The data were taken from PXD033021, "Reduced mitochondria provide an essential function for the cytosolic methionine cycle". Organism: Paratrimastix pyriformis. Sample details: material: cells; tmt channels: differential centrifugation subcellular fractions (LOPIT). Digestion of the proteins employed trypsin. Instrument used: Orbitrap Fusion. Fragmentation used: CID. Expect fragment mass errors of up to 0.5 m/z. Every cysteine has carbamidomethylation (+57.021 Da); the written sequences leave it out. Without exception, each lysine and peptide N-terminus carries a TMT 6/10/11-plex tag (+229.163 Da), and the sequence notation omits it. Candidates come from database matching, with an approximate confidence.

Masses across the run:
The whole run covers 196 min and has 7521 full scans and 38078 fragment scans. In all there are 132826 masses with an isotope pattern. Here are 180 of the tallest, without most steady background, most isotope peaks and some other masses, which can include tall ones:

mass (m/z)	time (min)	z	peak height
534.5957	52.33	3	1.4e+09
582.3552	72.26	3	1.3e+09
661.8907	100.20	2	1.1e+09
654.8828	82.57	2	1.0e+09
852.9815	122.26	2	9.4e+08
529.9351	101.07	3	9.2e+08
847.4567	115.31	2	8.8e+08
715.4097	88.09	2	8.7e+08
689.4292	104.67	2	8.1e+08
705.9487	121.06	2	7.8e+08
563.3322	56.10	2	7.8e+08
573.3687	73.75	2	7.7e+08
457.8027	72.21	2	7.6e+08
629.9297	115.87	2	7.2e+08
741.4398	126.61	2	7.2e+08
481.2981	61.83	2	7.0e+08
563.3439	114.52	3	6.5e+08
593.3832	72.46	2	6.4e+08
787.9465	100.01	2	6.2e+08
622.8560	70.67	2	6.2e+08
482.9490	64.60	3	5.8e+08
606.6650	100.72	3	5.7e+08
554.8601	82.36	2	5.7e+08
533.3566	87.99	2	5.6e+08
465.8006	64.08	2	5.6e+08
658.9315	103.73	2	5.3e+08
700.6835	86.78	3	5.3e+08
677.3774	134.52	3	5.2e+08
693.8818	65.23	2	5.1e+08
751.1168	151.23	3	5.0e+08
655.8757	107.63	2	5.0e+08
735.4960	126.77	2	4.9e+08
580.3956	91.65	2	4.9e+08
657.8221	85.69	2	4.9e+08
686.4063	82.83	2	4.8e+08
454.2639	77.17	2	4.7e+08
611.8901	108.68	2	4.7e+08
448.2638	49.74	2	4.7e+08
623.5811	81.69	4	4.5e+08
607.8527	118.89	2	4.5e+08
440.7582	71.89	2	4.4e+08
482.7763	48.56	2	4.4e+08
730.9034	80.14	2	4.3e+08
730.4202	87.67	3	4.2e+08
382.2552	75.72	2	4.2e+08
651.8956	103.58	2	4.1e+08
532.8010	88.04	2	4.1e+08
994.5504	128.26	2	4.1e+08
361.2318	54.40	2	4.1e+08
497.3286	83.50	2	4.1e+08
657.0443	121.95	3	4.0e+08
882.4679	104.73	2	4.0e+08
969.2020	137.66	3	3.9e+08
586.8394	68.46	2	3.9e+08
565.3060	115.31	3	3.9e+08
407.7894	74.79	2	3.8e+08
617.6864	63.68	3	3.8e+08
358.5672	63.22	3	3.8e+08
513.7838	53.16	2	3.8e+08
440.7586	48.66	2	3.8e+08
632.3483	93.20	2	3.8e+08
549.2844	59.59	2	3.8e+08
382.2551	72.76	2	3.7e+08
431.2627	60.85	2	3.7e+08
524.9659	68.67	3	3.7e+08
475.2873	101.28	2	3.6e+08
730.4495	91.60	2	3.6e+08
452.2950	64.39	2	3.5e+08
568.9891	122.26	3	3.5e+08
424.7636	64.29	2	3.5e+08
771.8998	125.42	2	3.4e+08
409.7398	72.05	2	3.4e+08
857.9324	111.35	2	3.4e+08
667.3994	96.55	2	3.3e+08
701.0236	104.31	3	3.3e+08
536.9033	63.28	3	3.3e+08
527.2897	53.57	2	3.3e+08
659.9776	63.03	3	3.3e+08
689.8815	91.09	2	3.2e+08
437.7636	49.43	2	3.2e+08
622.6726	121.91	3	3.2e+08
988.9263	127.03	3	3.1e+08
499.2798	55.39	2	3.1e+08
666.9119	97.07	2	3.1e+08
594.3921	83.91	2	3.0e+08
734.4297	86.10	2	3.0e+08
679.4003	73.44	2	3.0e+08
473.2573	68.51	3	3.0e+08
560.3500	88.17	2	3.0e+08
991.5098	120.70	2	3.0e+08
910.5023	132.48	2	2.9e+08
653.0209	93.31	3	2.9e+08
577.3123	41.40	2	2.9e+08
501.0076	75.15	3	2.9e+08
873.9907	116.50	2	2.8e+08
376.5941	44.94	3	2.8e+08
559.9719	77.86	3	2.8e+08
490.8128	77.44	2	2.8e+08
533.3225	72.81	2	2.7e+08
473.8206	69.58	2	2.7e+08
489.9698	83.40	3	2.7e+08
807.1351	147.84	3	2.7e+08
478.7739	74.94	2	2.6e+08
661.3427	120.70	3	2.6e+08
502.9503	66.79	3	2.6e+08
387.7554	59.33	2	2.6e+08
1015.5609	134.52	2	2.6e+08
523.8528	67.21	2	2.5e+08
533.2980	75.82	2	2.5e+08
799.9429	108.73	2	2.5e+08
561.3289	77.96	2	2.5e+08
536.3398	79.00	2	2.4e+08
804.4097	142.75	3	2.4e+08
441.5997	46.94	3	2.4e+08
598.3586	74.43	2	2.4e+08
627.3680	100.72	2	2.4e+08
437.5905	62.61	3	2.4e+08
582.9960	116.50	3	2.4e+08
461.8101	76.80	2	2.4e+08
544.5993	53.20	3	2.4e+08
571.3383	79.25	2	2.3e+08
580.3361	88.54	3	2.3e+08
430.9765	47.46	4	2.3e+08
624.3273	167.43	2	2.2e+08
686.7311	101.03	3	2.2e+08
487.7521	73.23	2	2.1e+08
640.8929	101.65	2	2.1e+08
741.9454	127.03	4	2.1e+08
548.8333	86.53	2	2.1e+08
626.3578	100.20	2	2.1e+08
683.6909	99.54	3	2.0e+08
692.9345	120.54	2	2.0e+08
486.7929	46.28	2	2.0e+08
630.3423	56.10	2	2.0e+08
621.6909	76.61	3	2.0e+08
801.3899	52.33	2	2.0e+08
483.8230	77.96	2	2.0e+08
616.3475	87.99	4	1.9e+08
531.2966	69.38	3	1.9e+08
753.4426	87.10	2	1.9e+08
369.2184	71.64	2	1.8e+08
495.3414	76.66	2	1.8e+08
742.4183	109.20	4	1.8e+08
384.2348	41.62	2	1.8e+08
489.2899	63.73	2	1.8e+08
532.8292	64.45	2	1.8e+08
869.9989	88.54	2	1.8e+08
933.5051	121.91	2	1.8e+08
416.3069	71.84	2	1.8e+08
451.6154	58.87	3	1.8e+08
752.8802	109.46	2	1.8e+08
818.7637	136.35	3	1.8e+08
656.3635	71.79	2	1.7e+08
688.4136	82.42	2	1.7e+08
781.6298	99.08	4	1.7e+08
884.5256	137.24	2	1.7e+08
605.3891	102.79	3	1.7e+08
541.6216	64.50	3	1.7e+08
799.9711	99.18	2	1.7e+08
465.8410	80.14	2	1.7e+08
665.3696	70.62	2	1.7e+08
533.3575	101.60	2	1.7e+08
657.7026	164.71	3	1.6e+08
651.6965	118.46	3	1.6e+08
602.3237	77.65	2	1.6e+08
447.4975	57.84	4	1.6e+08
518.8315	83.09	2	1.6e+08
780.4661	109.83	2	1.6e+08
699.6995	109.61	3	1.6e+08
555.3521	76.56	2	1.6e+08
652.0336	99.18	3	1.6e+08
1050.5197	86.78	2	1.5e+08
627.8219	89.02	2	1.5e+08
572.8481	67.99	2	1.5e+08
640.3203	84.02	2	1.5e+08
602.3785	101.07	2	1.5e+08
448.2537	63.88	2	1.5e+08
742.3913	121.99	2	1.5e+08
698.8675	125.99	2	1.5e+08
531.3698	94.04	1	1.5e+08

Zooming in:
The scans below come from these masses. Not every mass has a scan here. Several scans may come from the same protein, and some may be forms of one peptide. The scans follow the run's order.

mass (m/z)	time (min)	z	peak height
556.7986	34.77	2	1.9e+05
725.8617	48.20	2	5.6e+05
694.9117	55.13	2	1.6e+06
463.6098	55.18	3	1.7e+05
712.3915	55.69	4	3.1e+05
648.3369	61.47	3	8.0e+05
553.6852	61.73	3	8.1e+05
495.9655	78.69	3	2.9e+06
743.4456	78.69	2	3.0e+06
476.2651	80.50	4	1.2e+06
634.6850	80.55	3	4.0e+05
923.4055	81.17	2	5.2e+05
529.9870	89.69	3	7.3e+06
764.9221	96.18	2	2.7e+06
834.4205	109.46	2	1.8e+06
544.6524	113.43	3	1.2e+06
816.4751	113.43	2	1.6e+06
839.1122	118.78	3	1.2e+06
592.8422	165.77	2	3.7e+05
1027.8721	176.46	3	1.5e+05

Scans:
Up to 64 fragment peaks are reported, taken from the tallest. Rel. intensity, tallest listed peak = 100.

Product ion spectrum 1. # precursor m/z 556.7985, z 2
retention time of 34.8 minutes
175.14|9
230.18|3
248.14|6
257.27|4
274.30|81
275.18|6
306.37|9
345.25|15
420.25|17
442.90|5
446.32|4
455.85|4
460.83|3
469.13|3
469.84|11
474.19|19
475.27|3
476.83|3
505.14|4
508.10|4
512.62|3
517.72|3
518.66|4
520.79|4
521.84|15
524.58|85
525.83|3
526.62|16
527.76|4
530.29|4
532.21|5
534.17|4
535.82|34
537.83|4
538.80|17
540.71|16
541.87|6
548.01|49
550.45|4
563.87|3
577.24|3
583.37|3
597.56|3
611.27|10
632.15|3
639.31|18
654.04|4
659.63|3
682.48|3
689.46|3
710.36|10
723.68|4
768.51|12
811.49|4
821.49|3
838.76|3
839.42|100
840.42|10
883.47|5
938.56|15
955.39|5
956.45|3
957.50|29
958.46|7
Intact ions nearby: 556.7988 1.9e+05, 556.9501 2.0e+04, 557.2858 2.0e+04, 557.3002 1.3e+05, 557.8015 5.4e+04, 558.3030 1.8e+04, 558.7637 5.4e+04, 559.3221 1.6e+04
Peptide: DEHVEVR, 70% / none of these, 30%
Source protein: Uncharacterized protein (PAPYR_5489, A0ABQ8UIV6), if the peptide is right
Assigned peaks:
y1 175.14
y2-17 257.27
y2 274.30
b1 345.25
b5^2 420.25
a2 446.32
b6^2 469.84
b2 474.19
b2 M+1 475.27
parent-18^2 548.01
a3 583.37
b3 611.27
y5 639.31
b4 710.36
y6 768.51
b5-18 821.49
b5 839.42
b5 M+1 840.42
b6 938.56

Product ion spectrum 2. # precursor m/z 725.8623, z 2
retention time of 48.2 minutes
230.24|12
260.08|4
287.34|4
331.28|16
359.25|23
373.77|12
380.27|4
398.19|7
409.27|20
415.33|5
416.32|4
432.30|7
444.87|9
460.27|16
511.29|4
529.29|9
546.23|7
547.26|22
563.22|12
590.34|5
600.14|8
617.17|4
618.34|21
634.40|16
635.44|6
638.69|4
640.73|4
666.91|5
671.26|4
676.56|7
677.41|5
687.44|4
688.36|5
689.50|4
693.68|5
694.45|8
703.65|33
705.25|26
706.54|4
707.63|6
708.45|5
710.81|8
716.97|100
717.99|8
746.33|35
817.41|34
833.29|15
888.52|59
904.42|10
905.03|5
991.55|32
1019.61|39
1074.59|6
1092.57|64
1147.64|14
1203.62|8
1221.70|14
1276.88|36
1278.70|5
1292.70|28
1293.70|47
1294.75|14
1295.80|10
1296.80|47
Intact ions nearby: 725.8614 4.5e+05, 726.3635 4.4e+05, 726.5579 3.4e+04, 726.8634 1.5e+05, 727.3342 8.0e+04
Peptide: ETSAQAAMQER, 99%
Source protein: Uncharacterized protein (PAPYR_8300, A0ABQ8UCG0)
Assigned peaks:
a1 331.28
b1 359.25
y3-17 415.33
b2 460.27
b3-18 529.29
y4-17 546.23
b3 547.26
y4 563.22
a4 590.34
y5-17 617.17
b4 618.34
y5 634.40
y5 M+1 635.44
y6-18 687.44
y6-17 688.36
y6 705.25
parent-18^2 716.97
b5 746.33
b6 817.41
y7 833.29
b7 888.52
y8 904.42
y9 991.55
b8 1019.61
y10-18 1074.59
y10 1092.57
b9 1147.64

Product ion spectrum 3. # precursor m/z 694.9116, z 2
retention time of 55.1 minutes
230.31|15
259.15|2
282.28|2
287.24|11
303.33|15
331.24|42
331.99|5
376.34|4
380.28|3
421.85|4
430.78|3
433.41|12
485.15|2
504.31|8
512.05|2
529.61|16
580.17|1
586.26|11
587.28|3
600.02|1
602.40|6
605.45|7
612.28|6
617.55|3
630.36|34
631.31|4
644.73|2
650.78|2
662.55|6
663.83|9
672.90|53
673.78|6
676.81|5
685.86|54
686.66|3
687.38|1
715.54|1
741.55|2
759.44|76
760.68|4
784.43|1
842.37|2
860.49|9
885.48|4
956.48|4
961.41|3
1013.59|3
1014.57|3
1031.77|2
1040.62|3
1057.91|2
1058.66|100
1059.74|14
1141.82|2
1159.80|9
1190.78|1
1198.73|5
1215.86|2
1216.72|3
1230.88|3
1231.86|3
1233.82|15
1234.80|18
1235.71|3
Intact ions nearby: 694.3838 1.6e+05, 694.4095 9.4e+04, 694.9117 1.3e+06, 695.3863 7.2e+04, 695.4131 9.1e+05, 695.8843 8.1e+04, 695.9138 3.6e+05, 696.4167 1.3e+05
Peptide: TPTTPGTAGK, 99%
Source protein: U3 small nucleolar RNA-interacting protein 2 (PAPYR_4354, A0ABQ8UQ03)
Assigned peaks:
a1 303.33
b1 331.24
y1 376.34
y6^2 380.28
y7^2 430.78
y2 433.41
y3 504.31
b3 or y9^2 529.61
a4 602.40
y4 605.45
b4-18 612.28
b4 630.36
b4 M+1 631.31
y5 662.55
parent-18^2 685.86
y6-18 741.55
y6 759.44
b6 784.43
y7 860.49
b7 885.48
b8 956.48
b9 1013.59
y9-18 1040.62
y9 1058.66
y9 M+1 1059.74

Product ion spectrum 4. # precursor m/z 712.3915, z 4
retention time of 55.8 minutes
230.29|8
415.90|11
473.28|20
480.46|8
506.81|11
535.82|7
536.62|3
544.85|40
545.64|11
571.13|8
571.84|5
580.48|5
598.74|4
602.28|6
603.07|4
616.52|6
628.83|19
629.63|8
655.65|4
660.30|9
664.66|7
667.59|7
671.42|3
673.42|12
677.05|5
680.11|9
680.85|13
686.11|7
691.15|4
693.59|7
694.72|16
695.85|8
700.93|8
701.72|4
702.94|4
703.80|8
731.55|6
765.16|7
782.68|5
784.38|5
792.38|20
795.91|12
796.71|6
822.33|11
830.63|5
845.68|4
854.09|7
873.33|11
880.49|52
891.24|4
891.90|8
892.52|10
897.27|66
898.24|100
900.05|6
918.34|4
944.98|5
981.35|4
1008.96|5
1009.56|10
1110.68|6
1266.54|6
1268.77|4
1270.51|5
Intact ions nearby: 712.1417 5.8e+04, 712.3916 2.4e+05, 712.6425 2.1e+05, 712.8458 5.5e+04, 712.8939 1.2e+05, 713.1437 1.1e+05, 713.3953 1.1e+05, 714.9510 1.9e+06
Peptide: no reliable match

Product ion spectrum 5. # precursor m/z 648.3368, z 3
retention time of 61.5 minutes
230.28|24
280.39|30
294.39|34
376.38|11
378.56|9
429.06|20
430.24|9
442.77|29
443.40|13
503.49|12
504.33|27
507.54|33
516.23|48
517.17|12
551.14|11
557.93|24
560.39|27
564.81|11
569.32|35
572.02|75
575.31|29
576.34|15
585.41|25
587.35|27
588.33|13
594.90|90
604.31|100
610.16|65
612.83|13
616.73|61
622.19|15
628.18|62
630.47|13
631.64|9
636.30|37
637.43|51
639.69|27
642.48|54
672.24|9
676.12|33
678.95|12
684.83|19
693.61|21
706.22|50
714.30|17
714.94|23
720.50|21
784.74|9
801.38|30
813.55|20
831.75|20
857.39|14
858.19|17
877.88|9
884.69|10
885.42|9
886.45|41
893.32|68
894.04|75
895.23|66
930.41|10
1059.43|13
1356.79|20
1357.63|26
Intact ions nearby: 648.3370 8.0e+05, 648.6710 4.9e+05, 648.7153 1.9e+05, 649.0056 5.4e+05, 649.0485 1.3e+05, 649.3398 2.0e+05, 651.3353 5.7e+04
Peptide: KPAEEEERPPGMD, 99%
Source protein: Uncharacterized protein (PAPYR_1968, A0ABQ8UVK9)
Assigned peaks:
b1^2 294.39
b3^2 378.56
b4^2 442.77
b5^2 507.54
y5 516.23
y5 M+1 517.17
b6^2 572.02
b1 587.35
b1 M+1 588.33
y10^2 594.90
b12^3 604.31
y11^2 630.47
b7^2 636.30
parent-18^3 642.48
y6 672.24
y12^2 678.95
b8^2 714.30
y7 801.38
b4 884.69
y8 930.41
y9 1059.43

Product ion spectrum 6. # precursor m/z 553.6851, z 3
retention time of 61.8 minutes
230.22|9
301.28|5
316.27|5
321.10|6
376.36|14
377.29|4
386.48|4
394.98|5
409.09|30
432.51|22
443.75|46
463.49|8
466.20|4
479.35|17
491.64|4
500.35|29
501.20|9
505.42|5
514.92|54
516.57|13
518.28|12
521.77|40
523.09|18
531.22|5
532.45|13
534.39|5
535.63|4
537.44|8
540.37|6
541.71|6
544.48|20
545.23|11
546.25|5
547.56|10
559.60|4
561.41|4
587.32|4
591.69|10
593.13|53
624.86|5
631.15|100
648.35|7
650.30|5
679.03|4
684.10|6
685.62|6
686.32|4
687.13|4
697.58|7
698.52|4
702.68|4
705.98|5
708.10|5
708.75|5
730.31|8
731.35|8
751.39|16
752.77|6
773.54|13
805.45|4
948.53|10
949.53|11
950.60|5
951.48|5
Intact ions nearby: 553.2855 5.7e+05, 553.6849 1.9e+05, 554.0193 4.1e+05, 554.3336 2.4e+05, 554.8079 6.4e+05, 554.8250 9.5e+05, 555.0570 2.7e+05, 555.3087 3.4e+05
Peptide: KLADAAPASK, 98%
Source protein: WH2 domain-containing protein (PAPYR_2160, A0ABQ8UQZ8)
Assigned peaks:
y1 376.36
y1 M+1 377.29
b4^2 443.75
y2 463.49
b5^2 479.35
b6^2 514.92
y3 534.39
y4 631.15
y5 702.68
y6 773.54

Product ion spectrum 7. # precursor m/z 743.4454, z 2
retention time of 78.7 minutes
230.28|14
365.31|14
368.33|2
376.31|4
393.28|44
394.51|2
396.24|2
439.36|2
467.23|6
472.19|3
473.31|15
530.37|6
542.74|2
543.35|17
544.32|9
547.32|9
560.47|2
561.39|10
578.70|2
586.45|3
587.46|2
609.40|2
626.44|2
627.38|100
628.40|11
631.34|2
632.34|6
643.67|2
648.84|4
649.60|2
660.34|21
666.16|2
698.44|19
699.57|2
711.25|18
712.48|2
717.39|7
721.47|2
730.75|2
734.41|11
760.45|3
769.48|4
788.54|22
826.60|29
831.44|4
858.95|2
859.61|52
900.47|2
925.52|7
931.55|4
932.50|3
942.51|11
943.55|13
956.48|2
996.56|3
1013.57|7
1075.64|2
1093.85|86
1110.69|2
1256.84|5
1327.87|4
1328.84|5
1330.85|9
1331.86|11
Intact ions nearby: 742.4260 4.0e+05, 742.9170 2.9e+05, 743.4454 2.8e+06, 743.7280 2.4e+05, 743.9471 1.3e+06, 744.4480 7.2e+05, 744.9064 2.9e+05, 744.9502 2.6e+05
Peptide: YPAVGAAPGPK, 99%
Source protein: U3 small nucleolar RNA-interacting protein 2 (PAPYR_4354, A0ABQ8UQ03)
Assigned peaks:
a1 365.31
y1 376.31
b1 393.28
b2-18 472.19
y2 473.31
y3 530.37
b3-18 543.35
y10^2 547.32
b3 561.39
y4 627.38
y4 M+1 628.40
a4 632.34
b4 660.34
y5 698.44
b5 717.39
parent-18^2 734.41
a6 760.45
y6 769.48
b6 788.54
y7 826.60
a7 831.44
b7 859.61
y8 925.52
b9 1013.57
y10 1093.85
b10 1110.69

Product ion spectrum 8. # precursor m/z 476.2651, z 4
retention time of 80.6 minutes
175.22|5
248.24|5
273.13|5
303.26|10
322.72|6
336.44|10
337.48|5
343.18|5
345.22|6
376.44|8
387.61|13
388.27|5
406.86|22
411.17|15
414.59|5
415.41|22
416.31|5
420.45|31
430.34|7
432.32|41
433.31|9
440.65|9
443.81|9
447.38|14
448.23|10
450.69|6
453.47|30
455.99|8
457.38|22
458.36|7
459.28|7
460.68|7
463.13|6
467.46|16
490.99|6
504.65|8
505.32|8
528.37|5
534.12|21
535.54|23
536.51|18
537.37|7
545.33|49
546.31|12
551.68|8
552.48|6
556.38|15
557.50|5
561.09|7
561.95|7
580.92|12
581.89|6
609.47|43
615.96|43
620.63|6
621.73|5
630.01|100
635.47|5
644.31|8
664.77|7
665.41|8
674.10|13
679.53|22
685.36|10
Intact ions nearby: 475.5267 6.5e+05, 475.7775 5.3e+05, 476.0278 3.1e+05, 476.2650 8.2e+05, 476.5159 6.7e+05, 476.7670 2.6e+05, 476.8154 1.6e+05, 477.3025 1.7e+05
Peptide: LNVEGHELHVLEGAR, 99%
Source protein: Methyltransferase FkbM domain-containing protein (PAPYR_5909, A0ABQ8ULJ6)
Assigned peaks:
y1 175.22
y3 303.26
y11^3 406.86
b9^3 420.45
y4 432.32
y4 M+1 433.31
b10^3 453.47
b2 457.38
b2 M+1 458.36
y5 545.33
y5 M+1 546.31
b3 556.38
b3 M+1 557.50
y10^2 580.92
y11^2 609.47
b9^2 630.01
y12^2 674.10
b10^2 679.53
b4 685.36

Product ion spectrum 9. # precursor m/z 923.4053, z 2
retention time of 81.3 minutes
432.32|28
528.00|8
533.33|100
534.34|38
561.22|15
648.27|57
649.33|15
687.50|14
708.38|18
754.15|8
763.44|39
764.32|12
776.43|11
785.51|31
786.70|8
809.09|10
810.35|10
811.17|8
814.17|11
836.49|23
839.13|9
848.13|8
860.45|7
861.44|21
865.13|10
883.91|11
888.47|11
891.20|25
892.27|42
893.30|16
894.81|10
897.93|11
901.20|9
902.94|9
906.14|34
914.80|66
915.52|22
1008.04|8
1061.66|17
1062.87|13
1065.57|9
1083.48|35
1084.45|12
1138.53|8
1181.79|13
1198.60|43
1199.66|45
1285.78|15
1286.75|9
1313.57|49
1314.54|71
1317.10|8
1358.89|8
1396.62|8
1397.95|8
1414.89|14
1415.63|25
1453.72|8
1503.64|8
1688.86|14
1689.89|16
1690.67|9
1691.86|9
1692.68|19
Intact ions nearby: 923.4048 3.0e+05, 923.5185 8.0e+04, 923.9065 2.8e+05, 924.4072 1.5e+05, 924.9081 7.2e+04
Peptide: SDEFMEDDDGTVTR, 99%
Source protein: WH2 domain-containing protein (PAPYR_2160, A0ABQ8UQZ8)
Assigned peaks:
b2 432.32
y5 or a3 533.33
b3 561.22
y6 648.27
y6 M+1 649.33
b4 708.38
y7 763.44
y7 M+1 764.32
y8-18 860.45
y8-17 861.44
parent-18^2 914.80
b7-18 1065.57
b7 1083.48
b7 M+1 1084.45
y10 1138.53
b8 1198.60
b9 1313.57
y12-18 1396.62
b11-18 1453.72

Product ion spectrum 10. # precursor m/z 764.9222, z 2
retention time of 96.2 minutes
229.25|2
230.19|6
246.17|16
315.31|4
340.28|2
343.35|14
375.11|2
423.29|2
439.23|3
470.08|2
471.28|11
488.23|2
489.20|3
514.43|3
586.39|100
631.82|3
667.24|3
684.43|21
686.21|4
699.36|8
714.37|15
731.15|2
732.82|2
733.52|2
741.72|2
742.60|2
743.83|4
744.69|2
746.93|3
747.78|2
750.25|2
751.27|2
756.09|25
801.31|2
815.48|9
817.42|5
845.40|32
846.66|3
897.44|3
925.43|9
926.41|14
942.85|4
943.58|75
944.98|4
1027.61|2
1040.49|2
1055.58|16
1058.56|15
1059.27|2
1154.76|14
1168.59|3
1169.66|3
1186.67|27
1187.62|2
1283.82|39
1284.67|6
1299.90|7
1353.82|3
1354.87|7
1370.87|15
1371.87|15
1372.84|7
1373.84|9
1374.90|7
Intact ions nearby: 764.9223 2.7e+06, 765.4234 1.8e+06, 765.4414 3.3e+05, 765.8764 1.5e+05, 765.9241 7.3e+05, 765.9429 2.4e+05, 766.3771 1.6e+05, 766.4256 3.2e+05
Peptide: LQDQMPIVEAR, 99%
Source protein: WH2 domain-containing protein (PAPYR_2160, A0ABQ8UQZ8)
Assigned peaks:
y2-17 229.25
y2 246.17
a1 315.31
b1 343.35
y3 375.11
b2 471.28
b3 586.39
y6 684.43
b4 714.37
parent-18^2 756.09
y7 815.48
a5 817.42
b5 845.40
b6-17 or y8-18 925.43
y8-17 926.41
y8 943.58
a7 1027.61
y9-18 1040.49
b7 1055.58
y9 1058.56
b8 1154.76
y10-18 1168.59
y10-17 1169.66
y10 1186.67
y10 M+1 1187.62
b9 1283.82
b9 M+1 1284.67
b10 1354.87

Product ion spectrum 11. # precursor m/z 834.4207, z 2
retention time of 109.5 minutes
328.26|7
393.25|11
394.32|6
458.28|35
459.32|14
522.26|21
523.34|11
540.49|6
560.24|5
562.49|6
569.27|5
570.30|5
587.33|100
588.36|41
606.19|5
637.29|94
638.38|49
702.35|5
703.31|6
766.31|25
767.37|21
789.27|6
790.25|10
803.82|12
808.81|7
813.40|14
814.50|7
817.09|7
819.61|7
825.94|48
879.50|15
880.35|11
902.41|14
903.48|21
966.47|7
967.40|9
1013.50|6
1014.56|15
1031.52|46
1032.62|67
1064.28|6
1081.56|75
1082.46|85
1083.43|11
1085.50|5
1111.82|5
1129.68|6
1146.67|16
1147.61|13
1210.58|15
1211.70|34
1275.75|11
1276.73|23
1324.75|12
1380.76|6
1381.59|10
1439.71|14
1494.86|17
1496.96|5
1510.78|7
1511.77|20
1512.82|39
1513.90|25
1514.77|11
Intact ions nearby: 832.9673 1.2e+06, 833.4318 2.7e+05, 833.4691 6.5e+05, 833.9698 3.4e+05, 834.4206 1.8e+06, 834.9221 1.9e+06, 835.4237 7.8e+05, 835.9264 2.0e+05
Peptide: YEDELSDEIGLR, 99%
Source protein: Ribonuclease CAF1 (PAPYR_4127, A0ABQ8UKJ9)
Assigned peaks:
y3-17 328.26
b1 393.25
y4 458.28
y4 M+1 459.32
b2 522.26
y5-18 569.27
y5 587.33
y5 M+1 588.36
b3 637.29
b3 M+1 638.38
y6 702.35
b4 766.31
y7 789.27
b5 879.50
y8 902.41
b6 966.47
y9-18 1013.50
y9-17 1014.56
y9 1031.52
b7 1081.56
y10 1146.67
y10 M+1 1147.61
b8 1210.58
y11 1275.75
b10 1380.76

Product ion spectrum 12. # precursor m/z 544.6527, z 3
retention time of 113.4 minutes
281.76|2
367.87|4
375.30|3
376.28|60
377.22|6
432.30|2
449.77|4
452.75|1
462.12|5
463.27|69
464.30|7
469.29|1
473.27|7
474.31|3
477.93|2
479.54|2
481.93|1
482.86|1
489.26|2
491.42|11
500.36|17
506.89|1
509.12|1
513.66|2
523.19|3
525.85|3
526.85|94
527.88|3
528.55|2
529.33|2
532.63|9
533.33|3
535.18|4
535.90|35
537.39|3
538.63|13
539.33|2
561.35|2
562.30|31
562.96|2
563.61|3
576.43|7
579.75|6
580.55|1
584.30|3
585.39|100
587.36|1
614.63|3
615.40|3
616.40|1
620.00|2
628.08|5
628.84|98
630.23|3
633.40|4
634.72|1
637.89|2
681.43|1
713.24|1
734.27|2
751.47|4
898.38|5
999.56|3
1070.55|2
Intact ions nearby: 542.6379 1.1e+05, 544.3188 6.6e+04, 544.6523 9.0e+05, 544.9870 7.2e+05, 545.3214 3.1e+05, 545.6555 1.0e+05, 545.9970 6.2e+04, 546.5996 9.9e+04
Peptide: YASSLFTAVSK, 99%
Source protein: WH2 domain-containing protein (PAPYR_2160, A0ABQ8UQZ8)
Assigned peaks:
y1 376.28
y1 M+1 377.22
y6-18^2 432.30
b6^2 449.77
y2 463.27
b7-18^2 491.42
b7^2 500.36
b8-18^2 526.85
y8-18^2 or y8-17^2 532.63
b3-18 533.33
b8^2 535.90
parent-18^3 538.63
y3 562.30
y4-18 615.40
y4-18 M+1 616.40
b10^2 628.84
y4 633.40
b5 751.47
b6 898.38
b7 999.56
b8 1070.55

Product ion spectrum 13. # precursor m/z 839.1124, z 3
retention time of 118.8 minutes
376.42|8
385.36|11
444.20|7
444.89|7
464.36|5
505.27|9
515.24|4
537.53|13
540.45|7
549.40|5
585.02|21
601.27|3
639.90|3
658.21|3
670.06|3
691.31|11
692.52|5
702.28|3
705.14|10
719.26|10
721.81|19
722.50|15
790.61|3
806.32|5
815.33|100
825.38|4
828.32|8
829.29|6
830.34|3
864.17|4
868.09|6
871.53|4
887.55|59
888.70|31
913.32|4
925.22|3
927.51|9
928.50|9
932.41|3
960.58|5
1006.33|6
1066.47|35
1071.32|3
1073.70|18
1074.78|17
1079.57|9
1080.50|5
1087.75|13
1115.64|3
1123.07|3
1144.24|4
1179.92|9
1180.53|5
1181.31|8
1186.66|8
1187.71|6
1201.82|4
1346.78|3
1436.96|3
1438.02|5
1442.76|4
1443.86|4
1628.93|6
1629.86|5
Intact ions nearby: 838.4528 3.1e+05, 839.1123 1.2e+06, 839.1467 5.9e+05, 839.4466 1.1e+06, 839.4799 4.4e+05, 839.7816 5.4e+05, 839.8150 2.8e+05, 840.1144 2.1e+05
Peptide: TPSPSEVSTAQQWPVWEK, 99%
Source protein: Enzyme of the cupin superfamily protein (PAPYR_1315, A0ABQ8UVJ6)
Assigned peaks:
y1 376.42
y2 505.27
b3 515.24
y6^2 537.53
b9-18^2 549.40
b10-18^2 585.02
y3 691.31
b12^2 721.81
y4 790.61
b13^2 815.33
b6 828.32
b6 M+1 829.29
y5 887.55
y5 M+1 888.70
b7 927.51
b16^2 1006.33
y6 1073.70
b9 1115.64
b10 1186.66
b10 M+1 1187.71
y7 1201.82
b12 1442.76
b13 1628.93
b13 M+1 1629.86

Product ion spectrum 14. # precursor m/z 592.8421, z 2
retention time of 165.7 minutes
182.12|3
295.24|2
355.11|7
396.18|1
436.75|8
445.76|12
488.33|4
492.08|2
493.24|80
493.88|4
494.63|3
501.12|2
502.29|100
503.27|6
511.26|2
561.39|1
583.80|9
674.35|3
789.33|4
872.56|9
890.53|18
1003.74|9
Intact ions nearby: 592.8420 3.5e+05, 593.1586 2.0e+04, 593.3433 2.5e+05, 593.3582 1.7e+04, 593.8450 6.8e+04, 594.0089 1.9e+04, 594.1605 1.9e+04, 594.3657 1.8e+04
Peptide: LAFIDTLY, 99%
Source protein: U3 small nucleolar RNA-interacting protein 2 (PAPYR_4354, A0ABQ8UQ03)
Assigned peaks:
y1 182.12
y2 295.24
y3 396.18
y4-18 493.24
y4 511.26
b3 561.39
parent-18^2 583.80
b4 674.35
b6-18 872.56
b6 890.53
b7 1003.74

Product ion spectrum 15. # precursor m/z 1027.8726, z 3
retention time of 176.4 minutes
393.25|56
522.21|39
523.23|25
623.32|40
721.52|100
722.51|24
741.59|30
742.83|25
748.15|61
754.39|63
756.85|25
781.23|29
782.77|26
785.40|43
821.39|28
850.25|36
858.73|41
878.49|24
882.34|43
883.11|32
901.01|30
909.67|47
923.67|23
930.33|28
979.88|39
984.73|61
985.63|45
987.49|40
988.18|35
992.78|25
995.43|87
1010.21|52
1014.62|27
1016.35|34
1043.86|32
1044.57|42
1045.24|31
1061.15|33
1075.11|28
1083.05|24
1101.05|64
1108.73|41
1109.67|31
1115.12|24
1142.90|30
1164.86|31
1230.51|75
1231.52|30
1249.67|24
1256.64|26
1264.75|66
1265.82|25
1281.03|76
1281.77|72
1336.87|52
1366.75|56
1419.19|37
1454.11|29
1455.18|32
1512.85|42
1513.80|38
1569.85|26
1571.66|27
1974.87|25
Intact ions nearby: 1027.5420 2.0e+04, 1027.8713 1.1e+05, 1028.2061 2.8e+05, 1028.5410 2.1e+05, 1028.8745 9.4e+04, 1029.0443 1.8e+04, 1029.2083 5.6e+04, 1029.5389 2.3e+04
Peptide: VGNNSGILSANNAAGFTGVLLQMTEFAR, 99%
Source protein: WH2 domain-containing protein (PAPYR_2160, A0ABQ8UQZ8)
Assigned peaks:
y3 393.25
y4 522.21
y5 623.32
b14-18^2 748.15
y6 754.39
b14^2 or y13^2 756.85
y14^2 or b15^2 785.40
y15^2 821.39
y7 882.34
b17^2 909.67
b8 984.73
b8 M+1 985.63
b19^2 987.49
y8 995.43
b21^2 1101.05
y9 1108.73
y9 M+1 1109.67
b22^2 1164.86
b23^2 1230.51
b11 1256.64
y11 1264.75
y11 M+1 1265.82
b24^2 1281.03
b26^2 1419.19
b27^2 1454.11
y13 or b14 1512.85
y14 or b15 1569.85

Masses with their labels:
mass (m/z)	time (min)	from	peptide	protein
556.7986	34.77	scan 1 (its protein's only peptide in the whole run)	DEHVEVR (uncertain)	Uncharacterized protein (A0ABQ8UIV6), if the peptide is right (rests on one peptide)
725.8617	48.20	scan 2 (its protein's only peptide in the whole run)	ETSAQAAMQER	Uncharacterized protein (A0ABQ8UCG0) (rests on one peptide)
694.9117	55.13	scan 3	TPTTPGTAGK	U3 small nucleolar RNA-interacting protein 2 (A0ABQ8UQ03)
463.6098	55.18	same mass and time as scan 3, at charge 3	TPTTPGTAGK	U3 small nucleolar RNA-interacting protein 2 (A0ABQ8UQ03)
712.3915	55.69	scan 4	unlabelled	-
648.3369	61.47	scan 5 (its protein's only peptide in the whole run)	KPAEEEERPPGMD	Uncharacterized protein (A0ABQ8UVK9) (rests on one peptide)
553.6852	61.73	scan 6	KLADAAPASK	WH2 domain-containing protein (A0ABQ8UQZ8)
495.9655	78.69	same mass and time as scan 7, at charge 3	YPAVGAAPGPK	U3 small nucleolar RNA-interacting protein 2 (A0ABQ8UQ03)
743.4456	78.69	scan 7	YPAVGAAPGPK	U3 small nucleolar RNA-interacting protein 2 (A0ABQ8UQ03)
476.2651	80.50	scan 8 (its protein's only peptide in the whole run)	LNVEGHELHVLEGAR	Methyltransferase FkbM domain-containing protein (A0ABQ8ULJ6) (rests on one peptide)
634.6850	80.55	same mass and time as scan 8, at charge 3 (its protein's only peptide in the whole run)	LNVEGHELHVLEGAR	Methyltransferase FkbM domain-containing protein (A0ABQ8ULJ6) (rests on one peptide)
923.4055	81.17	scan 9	SDEFMEDDDGTVTR	WH2 domain-containing protein (A0ABQ8UQZ8)
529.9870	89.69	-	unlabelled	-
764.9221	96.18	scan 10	LQDQMPIVEAR	WH2 domain-containing protein (A0ABQ8UQZ8)
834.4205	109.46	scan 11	YEDELSDEIGLR	Ribonuclease CAF1 (A0ABQ8UKJ9)
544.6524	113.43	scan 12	YASSLFTAVSK	WH2 domain-containing protein (A0ABQ8UQZ8)
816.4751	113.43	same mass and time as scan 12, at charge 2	YASSLFTAVSK	WH2 domain-containing protein (A0ABQ8UQZ8)
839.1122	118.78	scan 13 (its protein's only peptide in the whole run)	TPSPSEVSTAQQWPVWEK	Enzyme of the cupin superfamily protein (A0ABQ8UVJ6) (rests on one peptide)
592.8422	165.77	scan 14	LAFIDTLY	U3 small nucleolar RNA-interacting protein 2 (A0ABQ8UQ03)
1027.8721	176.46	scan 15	VGNNSGILSANNAAGFTGVLLQMTEFAR	WH2 domain-containing protein (A0ABQ8UQZ8)

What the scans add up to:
- Scans 3, 7 and 14: 3 peptides of U3 small nucleolar RNA-interacting protein 2 (PAPYR_4354, A0ABQ8UQ03). These scans cover residues 214-221, 322-332 and 556-565 of its 578 residues.
- Scans 6, 9, 10, 12 and 15: 5 peptides of WH2 domain-containing protein (PAPYR_2160, A0ABQ8UQZ8). These scans cover residues 28-66, 85-95, 101-114 and 266-275 of its 318 residues.